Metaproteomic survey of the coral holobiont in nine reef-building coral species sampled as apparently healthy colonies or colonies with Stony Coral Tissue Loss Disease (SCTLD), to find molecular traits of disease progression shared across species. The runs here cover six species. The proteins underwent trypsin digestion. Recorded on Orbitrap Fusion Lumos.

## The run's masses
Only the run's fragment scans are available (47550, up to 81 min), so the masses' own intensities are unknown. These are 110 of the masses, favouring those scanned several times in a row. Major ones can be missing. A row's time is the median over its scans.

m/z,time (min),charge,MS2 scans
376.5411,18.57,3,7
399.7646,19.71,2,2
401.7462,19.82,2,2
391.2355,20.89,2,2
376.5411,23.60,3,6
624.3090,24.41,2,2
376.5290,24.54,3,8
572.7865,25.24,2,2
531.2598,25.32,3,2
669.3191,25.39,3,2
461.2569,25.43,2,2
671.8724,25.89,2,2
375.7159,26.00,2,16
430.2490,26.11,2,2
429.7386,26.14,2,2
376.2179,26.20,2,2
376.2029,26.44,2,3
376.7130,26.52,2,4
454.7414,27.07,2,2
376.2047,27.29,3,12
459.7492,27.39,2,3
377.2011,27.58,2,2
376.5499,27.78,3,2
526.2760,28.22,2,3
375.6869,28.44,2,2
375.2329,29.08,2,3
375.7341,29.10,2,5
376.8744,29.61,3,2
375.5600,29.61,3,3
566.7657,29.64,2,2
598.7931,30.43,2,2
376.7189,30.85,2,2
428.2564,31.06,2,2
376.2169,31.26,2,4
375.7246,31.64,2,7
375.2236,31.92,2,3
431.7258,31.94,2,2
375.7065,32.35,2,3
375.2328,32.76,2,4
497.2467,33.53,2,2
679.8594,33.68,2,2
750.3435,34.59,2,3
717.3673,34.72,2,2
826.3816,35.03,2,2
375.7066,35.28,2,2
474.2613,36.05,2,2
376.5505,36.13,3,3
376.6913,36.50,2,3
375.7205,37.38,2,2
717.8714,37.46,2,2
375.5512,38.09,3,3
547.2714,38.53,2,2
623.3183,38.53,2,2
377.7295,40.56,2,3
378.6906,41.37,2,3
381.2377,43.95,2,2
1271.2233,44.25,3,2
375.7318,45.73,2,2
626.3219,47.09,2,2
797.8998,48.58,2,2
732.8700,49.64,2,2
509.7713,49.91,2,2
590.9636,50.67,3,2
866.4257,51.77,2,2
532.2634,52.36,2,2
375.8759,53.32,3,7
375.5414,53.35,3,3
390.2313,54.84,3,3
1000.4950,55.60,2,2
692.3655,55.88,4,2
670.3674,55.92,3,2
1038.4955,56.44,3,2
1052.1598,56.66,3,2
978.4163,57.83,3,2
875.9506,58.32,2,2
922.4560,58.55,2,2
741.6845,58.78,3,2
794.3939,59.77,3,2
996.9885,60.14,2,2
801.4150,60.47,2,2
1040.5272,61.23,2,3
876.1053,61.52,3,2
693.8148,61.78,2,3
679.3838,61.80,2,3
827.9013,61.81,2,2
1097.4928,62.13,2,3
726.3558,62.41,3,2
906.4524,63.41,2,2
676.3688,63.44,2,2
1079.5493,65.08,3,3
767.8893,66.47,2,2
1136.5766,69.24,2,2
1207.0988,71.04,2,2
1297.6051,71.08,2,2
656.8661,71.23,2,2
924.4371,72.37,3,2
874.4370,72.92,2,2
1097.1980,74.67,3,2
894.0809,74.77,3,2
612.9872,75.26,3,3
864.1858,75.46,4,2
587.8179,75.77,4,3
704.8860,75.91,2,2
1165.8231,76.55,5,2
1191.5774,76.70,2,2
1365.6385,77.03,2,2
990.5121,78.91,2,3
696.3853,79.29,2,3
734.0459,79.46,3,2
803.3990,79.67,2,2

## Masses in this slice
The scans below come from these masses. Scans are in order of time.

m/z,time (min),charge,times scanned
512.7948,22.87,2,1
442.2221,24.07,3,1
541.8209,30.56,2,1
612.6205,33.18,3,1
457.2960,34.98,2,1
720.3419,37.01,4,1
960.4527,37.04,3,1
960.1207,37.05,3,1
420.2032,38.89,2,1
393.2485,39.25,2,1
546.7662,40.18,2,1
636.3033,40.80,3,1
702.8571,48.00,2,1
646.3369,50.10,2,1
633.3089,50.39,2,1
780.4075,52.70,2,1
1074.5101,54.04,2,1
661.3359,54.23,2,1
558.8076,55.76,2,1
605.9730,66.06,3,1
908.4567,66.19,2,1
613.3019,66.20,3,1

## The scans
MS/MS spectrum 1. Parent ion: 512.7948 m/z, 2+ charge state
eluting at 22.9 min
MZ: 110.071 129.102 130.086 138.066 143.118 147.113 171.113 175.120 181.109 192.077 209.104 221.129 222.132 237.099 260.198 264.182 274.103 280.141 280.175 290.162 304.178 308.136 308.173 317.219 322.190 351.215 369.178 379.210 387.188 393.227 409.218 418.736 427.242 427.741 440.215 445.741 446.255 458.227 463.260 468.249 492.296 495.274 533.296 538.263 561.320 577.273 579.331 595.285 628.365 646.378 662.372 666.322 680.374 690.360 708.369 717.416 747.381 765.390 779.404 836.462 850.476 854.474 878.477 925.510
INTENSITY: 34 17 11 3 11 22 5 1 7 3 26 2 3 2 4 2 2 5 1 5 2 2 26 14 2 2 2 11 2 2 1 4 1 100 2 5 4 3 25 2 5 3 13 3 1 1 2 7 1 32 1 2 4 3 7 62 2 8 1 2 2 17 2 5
What each peak is:
H immonium: 110.071
y1-H2O: 129.102
y1-NH3: 130.086
a2: 143.118
y1: 147.113
b2: 171.113
AH-CO internal: 181.109
AH internal: 209.104
y2: 260.198
SEG internal: 274.103
AHA internal: 280.141
a3: 280.175
b3: 308.173
y3: 317.219
HAL internal: 322.190
a4: 351.215
b4: 379.210
LSEG internal: 387.188
AHAL internal: 393.227
HALS internal: 409.218
y8-H2O++: 418.736
y8++: 427.741
y9++: 463.260
b5: 492.296
y5: 533.296
b6-H2O: 561.320
b6: 579.331
y6-H2O: 628.365
y6: 646.378
a7: 680.374
b7-H2O: 690.360
b7: 708.369
y7: 717.416
b8-H2O: 747.381
b8: 765.390
y8-H2O: 836.462
a9: 850.476
y8: 854.474
b9: 878.477
y9: 925.510
Putative peptide: VAHALSEGLK
Confidence: 99%
Runners-up: none

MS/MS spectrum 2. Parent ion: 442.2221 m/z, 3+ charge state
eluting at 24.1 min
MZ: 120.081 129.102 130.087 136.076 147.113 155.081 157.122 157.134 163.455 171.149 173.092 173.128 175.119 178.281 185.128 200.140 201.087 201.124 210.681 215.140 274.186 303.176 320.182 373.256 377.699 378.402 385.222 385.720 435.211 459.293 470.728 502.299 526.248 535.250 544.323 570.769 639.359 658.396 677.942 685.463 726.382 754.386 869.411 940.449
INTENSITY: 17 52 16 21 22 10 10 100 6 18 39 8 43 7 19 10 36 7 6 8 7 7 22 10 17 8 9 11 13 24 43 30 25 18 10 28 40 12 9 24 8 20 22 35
What each peak is:
a2: 157.134
AE-CO internal: 173.092
y1: 175.119
b2: 185.128
AE internal: 201.087
y2: 274.186
y5++: 320.182
y3: 373.256
y6++: 377.699
y7++: 435.211
y8++: 470.728
y4: 502.299
y9++: 535.250
y10++: 570.769
y5: 639.359
y6: 754.386
y7: 869.411
y8: 940.449
Putative peptide: AIAEADDHEVVR
Confidence: 99%
Runners-up: none

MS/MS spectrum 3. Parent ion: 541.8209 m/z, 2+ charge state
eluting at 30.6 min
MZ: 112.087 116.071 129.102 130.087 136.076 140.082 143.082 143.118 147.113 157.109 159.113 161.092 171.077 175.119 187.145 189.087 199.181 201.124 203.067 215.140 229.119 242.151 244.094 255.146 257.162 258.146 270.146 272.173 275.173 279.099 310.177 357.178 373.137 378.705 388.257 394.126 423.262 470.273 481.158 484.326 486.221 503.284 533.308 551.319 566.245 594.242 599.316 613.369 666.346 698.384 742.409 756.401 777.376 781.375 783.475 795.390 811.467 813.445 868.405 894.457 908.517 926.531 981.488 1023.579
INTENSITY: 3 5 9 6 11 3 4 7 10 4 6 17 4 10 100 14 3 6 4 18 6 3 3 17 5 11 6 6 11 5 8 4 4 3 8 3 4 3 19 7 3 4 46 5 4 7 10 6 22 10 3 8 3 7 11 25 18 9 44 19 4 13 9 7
What each peak is:
R-NH3 immonium: 112.087
y1-H2O: 157.109
y1: 175.119
y2-NH3: 255.146
y2: 272.173
b4: 470.273
y4: 484.326
prec-NH3++: 533.308
b5: 599.316
y5: 613.369
b6: 698.384
y6: 742.409
a7: 783.475
b7: 811.467
y7: 813.445
b8: 908.517
y8: 926.531
Putative peptide: RLAEEVLPR
Confidence: 99%
Runners-up: none

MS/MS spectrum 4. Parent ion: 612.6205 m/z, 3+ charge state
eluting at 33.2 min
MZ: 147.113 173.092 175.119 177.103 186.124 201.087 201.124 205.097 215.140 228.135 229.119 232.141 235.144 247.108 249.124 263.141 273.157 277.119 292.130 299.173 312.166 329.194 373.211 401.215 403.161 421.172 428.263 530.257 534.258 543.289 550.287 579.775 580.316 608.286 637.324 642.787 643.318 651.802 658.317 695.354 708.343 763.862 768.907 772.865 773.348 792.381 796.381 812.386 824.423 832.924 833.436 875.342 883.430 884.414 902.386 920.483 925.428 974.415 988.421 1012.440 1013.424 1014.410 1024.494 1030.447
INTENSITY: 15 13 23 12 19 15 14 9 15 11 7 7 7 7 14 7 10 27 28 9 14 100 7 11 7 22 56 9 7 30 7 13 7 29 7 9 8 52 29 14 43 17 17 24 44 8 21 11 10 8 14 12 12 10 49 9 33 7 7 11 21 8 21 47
What each peak is: nothing assigned
Putative peptide: unknown

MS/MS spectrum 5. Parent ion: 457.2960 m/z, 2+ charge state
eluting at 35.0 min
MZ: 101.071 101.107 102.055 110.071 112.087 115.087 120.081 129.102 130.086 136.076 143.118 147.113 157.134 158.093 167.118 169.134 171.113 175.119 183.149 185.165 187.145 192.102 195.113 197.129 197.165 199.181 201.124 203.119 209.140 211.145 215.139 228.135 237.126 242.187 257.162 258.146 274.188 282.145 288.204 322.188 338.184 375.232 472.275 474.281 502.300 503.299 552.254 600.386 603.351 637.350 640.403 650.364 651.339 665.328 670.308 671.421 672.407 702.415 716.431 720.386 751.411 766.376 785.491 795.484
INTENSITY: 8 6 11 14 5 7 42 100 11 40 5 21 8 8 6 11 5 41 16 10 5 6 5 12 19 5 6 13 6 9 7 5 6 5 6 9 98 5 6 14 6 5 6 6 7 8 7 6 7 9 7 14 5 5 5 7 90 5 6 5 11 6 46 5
What each peak is:
a1: 101.107
R-NH3 immonium: 112.087
y1-NH3: 158.093
y1: 175.119
b2: 242.187
y2-NH3: 257.162
y2: 274.188
y4: 502.300
b6: 640.403
y6: 672.407
y7: 785.491
Putative peptide: KIGLIN(+0.98)VR
Confidence: 99%
Runners-up: none

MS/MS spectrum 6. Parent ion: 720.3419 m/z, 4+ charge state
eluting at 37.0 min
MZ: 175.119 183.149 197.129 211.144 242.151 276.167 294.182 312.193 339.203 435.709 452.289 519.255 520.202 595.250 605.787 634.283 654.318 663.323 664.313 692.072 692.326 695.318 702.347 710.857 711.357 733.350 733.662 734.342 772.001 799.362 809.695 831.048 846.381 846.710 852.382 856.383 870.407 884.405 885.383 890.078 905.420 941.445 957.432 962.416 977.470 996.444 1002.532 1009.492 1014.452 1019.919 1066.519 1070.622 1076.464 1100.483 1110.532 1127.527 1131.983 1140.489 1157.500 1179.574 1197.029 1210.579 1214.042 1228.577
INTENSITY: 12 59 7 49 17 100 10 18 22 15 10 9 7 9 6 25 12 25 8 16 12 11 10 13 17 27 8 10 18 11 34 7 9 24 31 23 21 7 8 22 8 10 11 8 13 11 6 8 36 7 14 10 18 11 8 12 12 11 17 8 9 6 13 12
What each peak is:
y1: 175.119
a2: 183.149
b2: 211.144
LQ internal: 242.151
y2: 276.167
PLQ internal: 339.203
y7++: 435.709
b4: 452.289
y4: 519.255
y5: 634.283
y24++++: 692.072
y24++++ iso1: 692.326
y6: 733.350
y20+++: 772.001
y21+++: 809.695
y22+++: 852.382
y7: 870.407
y23+++: 890.078
y8: 941.445
y20++: 1157.500
y21++: 1214.042
Putative peptide: LPLQIEDASRPETDDEQAHVN(+0.98)QDTR
Confidence: 98%
Runners-up: none

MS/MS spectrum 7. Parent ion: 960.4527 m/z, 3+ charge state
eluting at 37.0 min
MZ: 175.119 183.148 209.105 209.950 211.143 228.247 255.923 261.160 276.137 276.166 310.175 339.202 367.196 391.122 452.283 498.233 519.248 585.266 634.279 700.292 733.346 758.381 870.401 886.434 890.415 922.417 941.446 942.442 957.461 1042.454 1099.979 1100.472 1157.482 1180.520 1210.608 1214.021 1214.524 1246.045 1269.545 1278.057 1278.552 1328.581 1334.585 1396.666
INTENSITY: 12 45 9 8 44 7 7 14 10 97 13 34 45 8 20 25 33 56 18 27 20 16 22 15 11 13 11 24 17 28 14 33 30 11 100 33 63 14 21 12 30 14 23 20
What each peak is:
y1: 175.119
a2: 183.148
b2: 211.143
y2: 276.166
PLQ internal: 339.202
b4: 452.283
y4: 519.248
y5: 634.279
y6: 733.346
y7: 870.401
y24+++: 922.417
y8: 941.446
y8 iso1: 942.442
y20++: 1157.482
y10-H2O: 1180.520
y21++: 1214.021
y21++ iso1: 1214.524
y22-NH3++: 1269.545
y22++: 1278.057
y22++ iso1: 1278.552
y23++: 1334.585
Putative peptide: LPLQIEDASRPETDDEQAHVN(+0.98)QDTR isolated at M+1
Confidence: 85%
Runners-up: none

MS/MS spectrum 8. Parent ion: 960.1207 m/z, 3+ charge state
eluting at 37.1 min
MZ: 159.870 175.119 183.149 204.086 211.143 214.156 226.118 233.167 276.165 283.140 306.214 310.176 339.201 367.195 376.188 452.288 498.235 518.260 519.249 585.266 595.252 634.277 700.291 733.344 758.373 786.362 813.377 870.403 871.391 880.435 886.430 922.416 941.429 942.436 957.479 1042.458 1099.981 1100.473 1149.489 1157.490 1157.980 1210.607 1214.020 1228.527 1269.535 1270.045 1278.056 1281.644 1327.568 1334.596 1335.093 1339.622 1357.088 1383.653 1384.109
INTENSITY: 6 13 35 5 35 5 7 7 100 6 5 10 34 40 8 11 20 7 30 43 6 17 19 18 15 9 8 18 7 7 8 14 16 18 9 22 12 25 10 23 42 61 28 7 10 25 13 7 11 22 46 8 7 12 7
Same neutral mass as scan 6, in a different charge state and at about the same time. The peaks in common include that scan's y2, y4, y5, y6, y7, y8, y20++ and y21++.
What each peak is:
y1: 175.119
a2: 183.149
b2: 211.143
y2: 276.165
b3-H2O: 306.214
PLQ internal: 339.201
b4: 452.288
y4: 519.249
y5: 634.277
y6: 733.344
y7: 870.403
y24+++: 922.416
y8: 941.429
y8 iso1: 942.436
y20++: 1157.490
y21++: 1214.020
y22-NH3++: 1269.535
y22-NH3++ iso1: 1270.045
y22++: 1278.056
y23++: 1334.596
y23++ iso1: 1335.093
Putative peptide: LPLQIEDASRPETDDEQAHVN(+0.98)QDTR
Confidence: 90%
Runners-up: none

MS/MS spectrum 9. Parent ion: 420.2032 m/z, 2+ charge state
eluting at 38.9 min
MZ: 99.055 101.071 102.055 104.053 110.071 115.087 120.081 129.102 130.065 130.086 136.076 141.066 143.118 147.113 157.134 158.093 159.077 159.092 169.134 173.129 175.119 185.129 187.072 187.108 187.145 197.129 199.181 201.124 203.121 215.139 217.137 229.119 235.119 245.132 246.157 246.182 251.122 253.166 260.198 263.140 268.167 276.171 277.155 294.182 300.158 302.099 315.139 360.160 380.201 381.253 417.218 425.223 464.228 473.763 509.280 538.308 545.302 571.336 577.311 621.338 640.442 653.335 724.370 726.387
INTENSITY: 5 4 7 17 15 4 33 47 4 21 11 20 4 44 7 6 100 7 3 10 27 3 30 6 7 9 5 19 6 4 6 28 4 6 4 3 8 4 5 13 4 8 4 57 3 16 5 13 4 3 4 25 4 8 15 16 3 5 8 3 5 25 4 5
What each peak is:
M immonium: 104.053
F immonium: 120.081
y1-H2O: 129.102
y1-NH3: 130.086
y1: 147.113
a2: 159.077
b2: 187.072
DL-CO internal: 201.124
LM-CO internal: 217.137
DL internal: 229.119
LM internal: 245.132
y2-H2O: 276.171
y2-NH3: 277.155
y2: 294.182
ADL internal: 300.158
b3: 302.099
DLM internal: 360.160
y3: 425.223
y4: 538.308
y5: 653.335
y6: 724.370
Putative peptide: N(+0.98)ADLMFK
Confidence: 90%
Runners-up: DAIDMFK (confidence 5%)
More than one sequence is compatible with the scan.

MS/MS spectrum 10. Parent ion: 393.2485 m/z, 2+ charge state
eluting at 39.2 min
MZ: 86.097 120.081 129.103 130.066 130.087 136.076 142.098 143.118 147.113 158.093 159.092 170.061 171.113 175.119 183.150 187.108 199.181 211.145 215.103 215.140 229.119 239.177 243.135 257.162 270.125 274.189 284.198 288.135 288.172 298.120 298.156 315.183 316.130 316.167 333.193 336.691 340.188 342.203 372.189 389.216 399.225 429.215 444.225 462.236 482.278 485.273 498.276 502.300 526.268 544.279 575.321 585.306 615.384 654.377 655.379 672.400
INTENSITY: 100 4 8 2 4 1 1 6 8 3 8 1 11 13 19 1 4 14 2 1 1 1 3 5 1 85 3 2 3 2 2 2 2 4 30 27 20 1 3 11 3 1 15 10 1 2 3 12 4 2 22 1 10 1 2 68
Against scan 5, this peptide measures about 128.10 Da lighter. Recurring here: that scan's y1, y2, y4 and y6.
What each peak is:
L/I immonium: 86.097
a2: 143.118
y1-NH3: 158.093
b2: 171.113
y1: 175.119
N(+0.98)V-CO internal: 187.108
N(+0.98)V internal: 215.103
IN(+0.98) internal: 229.119
y2-NH3: 257.162
y2: 274.189
b3: 284.198
LIN(+0.98) internal: 342.203
y3-NH3: 372.189
y3: 389.216
GLIN(+0.98) internal: 399.225
y4-NH3: 485.273
y4: 502.300
y5: 615.384
y6-NH3: 655.379
y6: 672.400
Putative peptide: IGLIN(+0.98)VR
Confidence: 95%
Runners-up: LGLLDVR (confidence 5%)
More than one sequence is compatible with the scan.

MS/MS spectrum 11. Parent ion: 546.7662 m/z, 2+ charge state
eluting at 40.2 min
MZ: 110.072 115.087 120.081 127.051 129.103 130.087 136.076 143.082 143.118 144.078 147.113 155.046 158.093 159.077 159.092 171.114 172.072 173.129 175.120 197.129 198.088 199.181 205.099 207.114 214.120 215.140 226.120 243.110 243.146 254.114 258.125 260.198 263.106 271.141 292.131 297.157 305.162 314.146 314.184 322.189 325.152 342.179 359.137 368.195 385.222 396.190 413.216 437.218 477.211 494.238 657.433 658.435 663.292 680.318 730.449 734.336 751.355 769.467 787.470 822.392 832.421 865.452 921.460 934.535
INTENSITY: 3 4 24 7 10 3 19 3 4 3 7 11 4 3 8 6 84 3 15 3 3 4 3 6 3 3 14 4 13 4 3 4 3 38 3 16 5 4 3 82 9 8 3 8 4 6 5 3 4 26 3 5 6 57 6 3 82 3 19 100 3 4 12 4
What each peak is:
AA-CO internal: 115.087
F immonium: 120.081
AA internal: 143.082
VA-CO internal: 143.118
a2: 144.078
b2-NH3: 155.046
y1-NH3: 158.093
W immonium: 159.092
VA internal: 171.114
b2: 172.072
y1: 175.120
NV internal: 214.120
a3: 243.146
b3-NH3: 254.114
AW internal: 258.125
DF internal: 263.106
b3: 271.141
y2-NH3: 305.162
a4: 314.184
y2: 322.189
b4-NH3: 325.152
b4: 342.179
WGD internal: 359.137
a5: 385.222
b5-NH3: 396.190
b5: 413.216
y3: 437.218
y4-NH3: 477.211
y4: 494.238
y5-NH3: 663.292
y5: 680.318
y6-NH3: 734.336
y6: 751.355
y7: 822.392
y8: 921.460
Putative peptide: GNVAAWGDFR
Confidence: 99%
Runners-up: none

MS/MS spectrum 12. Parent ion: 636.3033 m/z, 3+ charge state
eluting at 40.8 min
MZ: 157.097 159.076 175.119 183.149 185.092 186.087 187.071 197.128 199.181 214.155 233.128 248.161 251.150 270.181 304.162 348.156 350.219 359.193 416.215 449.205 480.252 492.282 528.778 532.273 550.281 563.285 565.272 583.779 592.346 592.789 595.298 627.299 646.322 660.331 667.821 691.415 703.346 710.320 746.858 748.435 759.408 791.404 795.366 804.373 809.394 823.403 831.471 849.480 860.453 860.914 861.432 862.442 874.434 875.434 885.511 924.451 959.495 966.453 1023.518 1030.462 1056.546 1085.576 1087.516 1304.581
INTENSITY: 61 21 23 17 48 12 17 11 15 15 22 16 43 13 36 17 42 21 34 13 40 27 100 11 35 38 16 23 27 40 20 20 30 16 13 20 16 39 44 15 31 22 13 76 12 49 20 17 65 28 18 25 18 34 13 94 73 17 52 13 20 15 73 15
What each peak is:
a2: 159.076
y1: 175.119
b2: 187.071
y2: 304.162
y8-H2O++: 528.778
y10++: 667.821
y11++: 703.346
y12++: 746.858
y13-H2O++: 795.366
y13++: 804.373
y14++: 860.914
y8-H2O: 1056.546
Putative peptide: DALN(+0.98)SAMEEEIKRDER
Confidence: 90%
Runners-up: none

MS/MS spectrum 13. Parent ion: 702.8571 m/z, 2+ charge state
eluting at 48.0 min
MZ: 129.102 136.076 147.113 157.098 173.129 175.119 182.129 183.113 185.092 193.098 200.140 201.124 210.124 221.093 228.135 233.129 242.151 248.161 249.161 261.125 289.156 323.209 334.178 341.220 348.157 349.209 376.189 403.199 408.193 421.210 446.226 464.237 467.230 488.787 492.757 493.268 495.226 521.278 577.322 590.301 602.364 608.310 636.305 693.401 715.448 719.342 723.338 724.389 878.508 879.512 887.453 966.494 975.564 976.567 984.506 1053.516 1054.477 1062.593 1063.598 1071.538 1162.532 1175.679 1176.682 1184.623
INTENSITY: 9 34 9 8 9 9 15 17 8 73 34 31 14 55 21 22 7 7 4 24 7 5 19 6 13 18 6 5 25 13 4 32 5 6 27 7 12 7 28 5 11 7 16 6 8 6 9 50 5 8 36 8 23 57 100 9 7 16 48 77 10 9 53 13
What each peak is:
y1-H2O: 129.102
Y immonium: 136.076
y1: 147.113
SP-CO internal: 157.098
IS-CO internal: 173.129
IS-H2O internal: 183.113
SP internal: 185.092
a2: 193.098
IS internal: 201.124
b2: 221.093
PY-CO internal: 233.129
y2: 248.161
PY internal: 261.125
b3: 334.178
SPY internal: 348.157
y3: 349.209
FIN(+0.98) internal: 376.189
b4-H2O: 403.199
PYF internal: 408.193
b4: 421.210
y4-H2O: 446.226
y4: 464.237
y8++: 492.757
SPYF internal: 495.226
PYFI internal: 521.278
y5: 577.322
PYFIN(+0.98) internal: 636.305
y6: 724.389
y7: 887.453
y8-H2O: 966.494
y8: 984.506
y9: 1071.538
y10: 1184.623
Putative peptide: GYISPYFIN(+0.98)TTK
Confidence: 99%
Runners-up: none

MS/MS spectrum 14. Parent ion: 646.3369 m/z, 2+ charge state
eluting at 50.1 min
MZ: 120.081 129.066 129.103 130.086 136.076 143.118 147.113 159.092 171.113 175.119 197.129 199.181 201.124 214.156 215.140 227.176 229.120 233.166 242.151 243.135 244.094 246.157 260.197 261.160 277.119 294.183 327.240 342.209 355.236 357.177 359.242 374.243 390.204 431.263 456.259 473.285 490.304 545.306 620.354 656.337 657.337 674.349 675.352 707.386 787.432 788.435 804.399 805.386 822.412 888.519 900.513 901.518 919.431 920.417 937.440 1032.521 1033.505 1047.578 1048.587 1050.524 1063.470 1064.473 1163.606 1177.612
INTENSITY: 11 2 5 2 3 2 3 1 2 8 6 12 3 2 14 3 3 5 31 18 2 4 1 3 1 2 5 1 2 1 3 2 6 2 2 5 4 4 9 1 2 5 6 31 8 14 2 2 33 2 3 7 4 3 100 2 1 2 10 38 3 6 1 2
What each peak is:
F immonium: 120.081
b2: 129.066
GL-CO internal: 143.118
GL internal: 171.113
y1: 175.119
LI-CO internal: 199.181
ID-CO internal: 201.124
a3: 214.156
LI internal: 227.176
ID internal: 229.120
b3: 242.151
y2: 246.157
a4: 327.240
b4: 355.236
y3: 359.242
y4-NH3: 456.259
y4: 473.285
y5: 620.354
y6: 707.386
y7-H2O: 804.399
y7-NH3: 805.386
y7: 822.412
y8-H2O: 919.431
y8-NH3: 920.417
y8: 937.440
y9-H2O: 1032.521
y9-NH3: 1033.505
y9: 1050.524
y10: 1163.606
Putative peptide: AGLIDDSFNLAR
Confidence: 99%
Runners-up: none

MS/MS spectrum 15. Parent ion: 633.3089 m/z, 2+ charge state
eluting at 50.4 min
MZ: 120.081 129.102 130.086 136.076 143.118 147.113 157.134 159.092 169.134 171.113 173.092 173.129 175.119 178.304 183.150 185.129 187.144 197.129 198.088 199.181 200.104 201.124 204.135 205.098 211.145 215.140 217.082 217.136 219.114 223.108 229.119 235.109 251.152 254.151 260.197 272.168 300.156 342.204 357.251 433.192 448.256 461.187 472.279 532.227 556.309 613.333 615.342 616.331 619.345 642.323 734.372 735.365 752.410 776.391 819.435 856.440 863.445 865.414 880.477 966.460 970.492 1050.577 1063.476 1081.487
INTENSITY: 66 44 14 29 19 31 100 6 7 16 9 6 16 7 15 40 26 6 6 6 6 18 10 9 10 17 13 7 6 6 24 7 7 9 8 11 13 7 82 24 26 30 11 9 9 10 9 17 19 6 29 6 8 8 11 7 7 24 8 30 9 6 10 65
What each peak is:
F immonium: 120.081
y1-H2O: 129.102
y1-NH3: 130.086
y1: 147.113
a2: 157.134
PI-CO internal: 183.150
b2: 185.129
LD-CO internal: 201.124
PI internal: 211.145
DT internal: 217.082
LD internal: 229.119
y2: 260.197
b3: 300.156
y3: 357.251
y4: 472.279
y5: 619.345
y6: 734.372
y7: 865.414
y8: 966.460
y9-H2O: 1063.476
y9: 1081.487
Putative peptide: ALDTMN(+0.98)FDPIK
Confidence: 99%
Runners-up: none

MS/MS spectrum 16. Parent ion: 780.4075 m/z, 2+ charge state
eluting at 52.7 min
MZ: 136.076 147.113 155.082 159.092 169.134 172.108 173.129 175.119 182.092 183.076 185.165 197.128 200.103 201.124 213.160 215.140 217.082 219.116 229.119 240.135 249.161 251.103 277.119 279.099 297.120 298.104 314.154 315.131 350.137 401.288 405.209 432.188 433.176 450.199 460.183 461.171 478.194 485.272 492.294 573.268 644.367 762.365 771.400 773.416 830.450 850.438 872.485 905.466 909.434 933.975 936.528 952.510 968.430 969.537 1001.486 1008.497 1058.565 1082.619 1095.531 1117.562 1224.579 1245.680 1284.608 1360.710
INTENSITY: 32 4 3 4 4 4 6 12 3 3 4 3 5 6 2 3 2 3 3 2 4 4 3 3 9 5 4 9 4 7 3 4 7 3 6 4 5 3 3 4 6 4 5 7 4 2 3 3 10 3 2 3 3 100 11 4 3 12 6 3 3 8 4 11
What each peak is:
Y immonium: 136.076
PV-CO internal: 169.134
a2: 172.108
y1: 175.119
b2-H2O: 182.092
b2-NH3: 183.076
PV internal: 197.128
b2: 200.103
VE-CO internal: 201.124
VE internal: 229.119
DY-CO internal: 251.103
DY internal: 279.099
b3-H2O: 297.120
b3-NH3: 298.104
b3: 315.131
ADY internal: 350.137
y3: 401.288
a4: 450.199
b4-H2O: 460.183
b4-NH3: 461.171
b4: 478.194
y8++: 485.272
b5-H2O: 573.268
prec-H2O++: 771.400
y6: 773.416
y7: 872.485
y8-NH3: 952.510
y8: 969.537
y9: 1082.619
y10: 1245.680
y11: 1360.710
Putative peptide: QADYLPVEQDLLR
Confidence: 99%
Runners-up: none

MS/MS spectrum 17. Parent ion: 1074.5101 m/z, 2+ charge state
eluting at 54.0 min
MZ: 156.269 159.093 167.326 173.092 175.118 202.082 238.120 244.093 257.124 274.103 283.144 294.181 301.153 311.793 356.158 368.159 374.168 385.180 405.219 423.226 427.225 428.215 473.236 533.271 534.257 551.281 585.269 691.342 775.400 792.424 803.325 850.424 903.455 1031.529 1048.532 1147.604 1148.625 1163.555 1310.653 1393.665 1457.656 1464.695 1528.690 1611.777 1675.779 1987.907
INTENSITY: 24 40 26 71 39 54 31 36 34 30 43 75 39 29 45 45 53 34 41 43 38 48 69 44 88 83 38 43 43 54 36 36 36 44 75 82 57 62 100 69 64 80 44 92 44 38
What each peak is:
b2: 173.092
SN internal: 202.082
DQ internal: 244.093
QQ internal: 257.124
y2: 294.181
SNV internal: 301.153
b4-H2O: 356.158
b4: 374.168
QQQ internal: 385.180
y3-H2O: 405.219
y3: 423.226
b5: 473.236
y4-H2O: 533.271
y4-NH3: 534.257
y4: 551.281
b7: 691.342
y6-NH3: 775.400
y6: 792.424
y7-NH3: 903.455
y8-NH3: 1031.529
y8: 1048.532
y9: 1163.555
y10: 1310.653
y11: 1457.656
y13-CH4SO: 1611.777
y13: 1675.779
Putative peptide: ATSNVFAM(+15.99)FDQQQIQEFK
Confidence: 99%
Runners-up: none

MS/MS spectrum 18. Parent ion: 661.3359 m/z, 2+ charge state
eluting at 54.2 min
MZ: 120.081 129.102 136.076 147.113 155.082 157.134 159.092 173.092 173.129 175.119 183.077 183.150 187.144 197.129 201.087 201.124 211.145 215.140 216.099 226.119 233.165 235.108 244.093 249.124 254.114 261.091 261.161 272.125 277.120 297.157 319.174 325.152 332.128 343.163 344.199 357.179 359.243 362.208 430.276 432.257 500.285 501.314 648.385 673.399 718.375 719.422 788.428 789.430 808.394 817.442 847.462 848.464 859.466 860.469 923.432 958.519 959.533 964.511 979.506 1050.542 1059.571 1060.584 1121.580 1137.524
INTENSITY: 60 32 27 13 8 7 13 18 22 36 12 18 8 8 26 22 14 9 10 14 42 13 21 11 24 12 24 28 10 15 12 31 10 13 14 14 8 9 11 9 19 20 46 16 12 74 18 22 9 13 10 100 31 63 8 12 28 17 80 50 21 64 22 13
What each peak is:
F immonium: 120.081
a2: 173.092
y1: 175.119
b2-H2O: 183.077
b2: 201.087
b3-H2O: 254.114
ME internal: 261.091
b3: 272.125
b4-H2O: 325.152
AME internal: 332.128
b4: 343.163
y3: 359.243
y4: 430.276
y5: 501.314
y6: 648.385
y7: 719.422
y8: 848.464
y9: 979.506
y10: 1050.542
y11: 1121.580
Putative peptide: EAAAMEAFAAALR
Confidence: 99%
Runners-up: none
Likely also present: FLTVADQLLSGR, 2+, precursor 660.37. Ions: b2 261.161, y3 319.174, b3 362.208, y4 432.257, y6 673.399, y7 788.428, y8 859.466

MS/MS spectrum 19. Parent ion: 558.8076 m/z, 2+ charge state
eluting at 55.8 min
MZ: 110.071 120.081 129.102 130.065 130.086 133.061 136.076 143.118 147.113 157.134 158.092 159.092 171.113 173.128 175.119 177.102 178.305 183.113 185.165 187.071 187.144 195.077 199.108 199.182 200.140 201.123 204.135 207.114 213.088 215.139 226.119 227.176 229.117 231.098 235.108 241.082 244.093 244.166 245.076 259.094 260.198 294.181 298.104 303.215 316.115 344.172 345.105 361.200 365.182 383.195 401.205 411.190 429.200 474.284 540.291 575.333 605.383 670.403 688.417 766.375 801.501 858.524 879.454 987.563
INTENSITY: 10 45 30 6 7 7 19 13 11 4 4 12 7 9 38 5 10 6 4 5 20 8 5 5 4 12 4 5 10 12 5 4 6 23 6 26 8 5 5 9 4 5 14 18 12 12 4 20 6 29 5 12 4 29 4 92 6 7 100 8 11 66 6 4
What each peak is:
GI-CO internal: 143.118
y1-NH3: 158.092
W immonium: 159.092
GI internal: 171.113
y1: 175.119
EG internal: 187.071
LT-CO internal: 187.144
IL-CO internal: 199.182
LT internal: 215.139
IL internal: 227.176
a2: 231.098
b2-H2O: 241.082
b2: 259.094
b3-H2O: 298.104
b3: 316.115
y2-NH3: 344.172
y2: 361.200
a4: 401.205
b4-H2O: 411.190
b4: 429.200
y3: 474.284
y4: 575.333
y5-H2O: 670.403
y5: 688.417
y6: 801.501
y7: 858.524
y8: 987.563
Putative peptide: EEGILTLWR
Confidence: 99%
Runners-up: none

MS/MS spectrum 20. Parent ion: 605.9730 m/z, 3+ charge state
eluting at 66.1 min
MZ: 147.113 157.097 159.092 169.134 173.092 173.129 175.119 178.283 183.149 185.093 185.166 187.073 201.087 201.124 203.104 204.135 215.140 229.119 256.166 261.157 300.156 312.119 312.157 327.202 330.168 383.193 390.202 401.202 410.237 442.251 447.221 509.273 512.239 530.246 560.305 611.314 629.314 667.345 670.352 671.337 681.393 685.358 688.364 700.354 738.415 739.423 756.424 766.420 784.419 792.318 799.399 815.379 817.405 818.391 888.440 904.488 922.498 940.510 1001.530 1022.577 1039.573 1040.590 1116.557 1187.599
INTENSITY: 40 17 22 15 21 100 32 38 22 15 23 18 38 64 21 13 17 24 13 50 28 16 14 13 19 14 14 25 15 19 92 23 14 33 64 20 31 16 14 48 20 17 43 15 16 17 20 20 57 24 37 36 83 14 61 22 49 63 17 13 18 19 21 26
What each peak is:
y1: 147.113
EA-CO internal: 173.092
a2: 173.129
AD internal: 187.073
EA internal: 201.087
b2: 201.124
y2: 204.135
EV internal: 229.119
y3: 261.157
AEV internal: 300.156
b3-H2O: 312.157
b3: 330.168
b4-H2O: 383.193
y4: 390.202
b4: 401.202
y5: 447.221
b5-H2O: 512.239
b5: 530.246
y6: 560.305
b6: 629.314
y7-H2O: 670.352
y7-NH3: 671.337
y7: 688.364
b7: 700.354
y16-H2O++: 799.399
y11: 1116.557
y12: 1187.599
Putative peptide: SLEAEVAELADQLGEGGK
Confidence: 99%
Runners-up: none

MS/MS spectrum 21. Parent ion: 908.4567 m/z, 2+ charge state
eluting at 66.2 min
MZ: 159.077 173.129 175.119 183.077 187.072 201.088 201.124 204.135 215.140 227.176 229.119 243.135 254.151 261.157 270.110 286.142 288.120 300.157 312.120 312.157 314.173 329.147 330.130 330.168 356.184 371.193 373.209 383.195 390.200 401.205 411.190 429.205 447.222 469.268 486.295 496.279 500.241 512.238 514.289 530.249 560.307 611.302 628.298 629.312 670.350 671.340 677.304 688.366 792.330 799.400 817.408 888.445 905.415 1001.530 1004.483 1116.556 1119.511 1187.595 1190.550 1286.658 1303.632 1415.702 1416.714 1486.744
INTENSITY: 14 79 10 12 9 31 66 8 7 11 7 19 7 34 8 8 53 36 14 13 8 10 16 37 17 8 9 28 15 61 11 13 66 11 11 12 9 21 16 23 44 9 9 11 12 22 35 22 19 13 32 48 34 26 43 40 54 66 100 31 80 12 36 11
The same neutral mass as scan 20, in a different charge state and at about the same time. Shared peaks include that scan's y2, y3, y4, y5, y6, y7, y11 and y12.
What each peak is:
AD-CO internal: 159.077
a2: 173.129
EA-H2O internal: 183.077
AD internal: 187.072
EA internal: 201.088
b2: 201.124
y2: 204.135
LE-CO internal: 215.140
EV internal: 229.119
LE internal: 243.135
y3: 261.157
AEV internal: 300.157
EAE-H2O internal: 312.120
b3-H2O: 312.157
LEA internal: 314.173
EAE internal: 330.130
b3: 330.168
AEVA internal: 371.193
a4: 373.209
b4-H2O: 383.195
y4: 390.200
b4: 401.205
y5: 447.222
b5-H2O: 512.238
b5: 530.249
y6: 560.307
b6-H2O: 611.302
b6: 629.312
y7-H2O: 670.350
y7-NH3: 671.340
y7: 688.366
y16-H2O++: 799.400
y11: 1116.556
y12: 1187.595
y13: 1286.658
y14: 1415.702
y15: 1486.744
Putative peptide: SLEAEVAELADQLGEGGK
Confidence: 99%
Runners-up: none

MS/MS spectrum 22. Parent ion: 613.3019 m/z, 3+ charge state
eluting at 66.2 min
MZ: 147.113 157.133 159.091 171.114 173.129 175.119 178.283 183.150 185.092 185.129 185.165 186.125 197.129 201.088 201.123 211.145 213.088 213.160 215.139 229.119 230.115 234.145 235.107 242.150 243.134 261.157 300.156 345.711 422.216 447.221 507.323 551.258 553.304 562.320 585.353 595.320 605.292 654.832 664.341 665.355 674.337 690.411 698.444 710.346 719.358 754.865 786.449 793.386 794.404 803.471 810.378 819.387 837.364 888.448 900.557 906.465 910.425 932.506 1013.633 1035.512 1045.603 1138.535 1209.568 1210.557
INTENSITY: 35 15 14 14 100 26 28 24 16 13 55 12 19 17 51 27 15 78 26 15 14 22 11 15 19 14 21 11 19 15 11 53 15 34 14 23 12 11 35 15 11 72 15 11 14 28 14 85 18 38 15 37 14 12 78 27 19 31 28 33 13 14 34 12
Against scan 21, this peptide measures about 21.99 Da heavier. Shared peaks include that scan's b2, y3 and y5. Shifted by that mass: scan 21's y11 to 1138.535, y12 to 1209.568.
What each peak is:
y1: 147.113
a2: 173.129
y2-H2O: 186.125
b2: 201.123
y3: 261.157
AEV internal: 300.156
y5: 447.221
y12++: 605.292
y13++: 654.832
y14-H2O++: 710.346
y15++: 754.865
y16-H2O++: 810.378
y16++: 819.387
b10: 1035.512
y11: 1138.535
y12: 1209.568
Putative peptide: SLEAEVAELADQLGEGGK, carrying a sodium ion in place of a proton (+21.982 Da) at an undetermined site
Confidence: 90%
Runners-up: none

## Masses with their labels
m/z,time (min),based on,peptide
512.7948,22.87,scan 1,VAHALSEGLK
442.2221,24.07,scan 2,AIAEADDHEVVR
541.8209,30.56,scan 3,RLAEEVLPR
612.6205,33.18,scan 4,no label
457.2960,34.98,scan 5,KIGLIN(+0.98)VR
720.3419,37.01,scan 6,LPLQIEDASRPETDDEQAHVN(+0.98)QDTR
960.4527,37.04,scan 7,LPLQIEDASRPETDDEQAHVN(+0.98)QDTR isolated at M+1
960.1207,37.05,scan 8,LPLQIEDASRPETDDEQAHVN(+0.98)QDTR
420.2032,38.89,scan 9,N(+0.98)ADLMFK
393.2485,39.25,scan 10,IGLIN(+0.98)VR
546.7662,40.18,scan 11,GNVAAWGDFR
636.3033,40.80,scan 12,DALN(+0.98)SAMEEEIKRDER
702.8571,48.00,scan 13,GYISPYFIN(+0.98)TTK
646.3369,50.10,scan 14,AGLIDDSFNLAR
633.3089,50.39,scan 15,ALDTMN(+0.98)FDPIK
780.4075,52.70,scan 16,QADYLPVEQDLLR
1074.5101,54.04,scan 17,ATSNVFAM(+15.99)FDQQQIQEFK
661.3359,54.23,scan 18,EAAAMEAFAAALR
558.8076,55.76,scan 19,EEGILTLWR
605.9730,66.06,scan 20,SLEAEVAELADQLGEGGK
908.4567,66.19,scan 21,SLEAEVAELADQLGEGGK
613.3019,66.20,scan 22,"SLEAEVAELADQLGEGGK, carrying a sodium ion in place of a proton (+21.982 Da) at an undetermined site"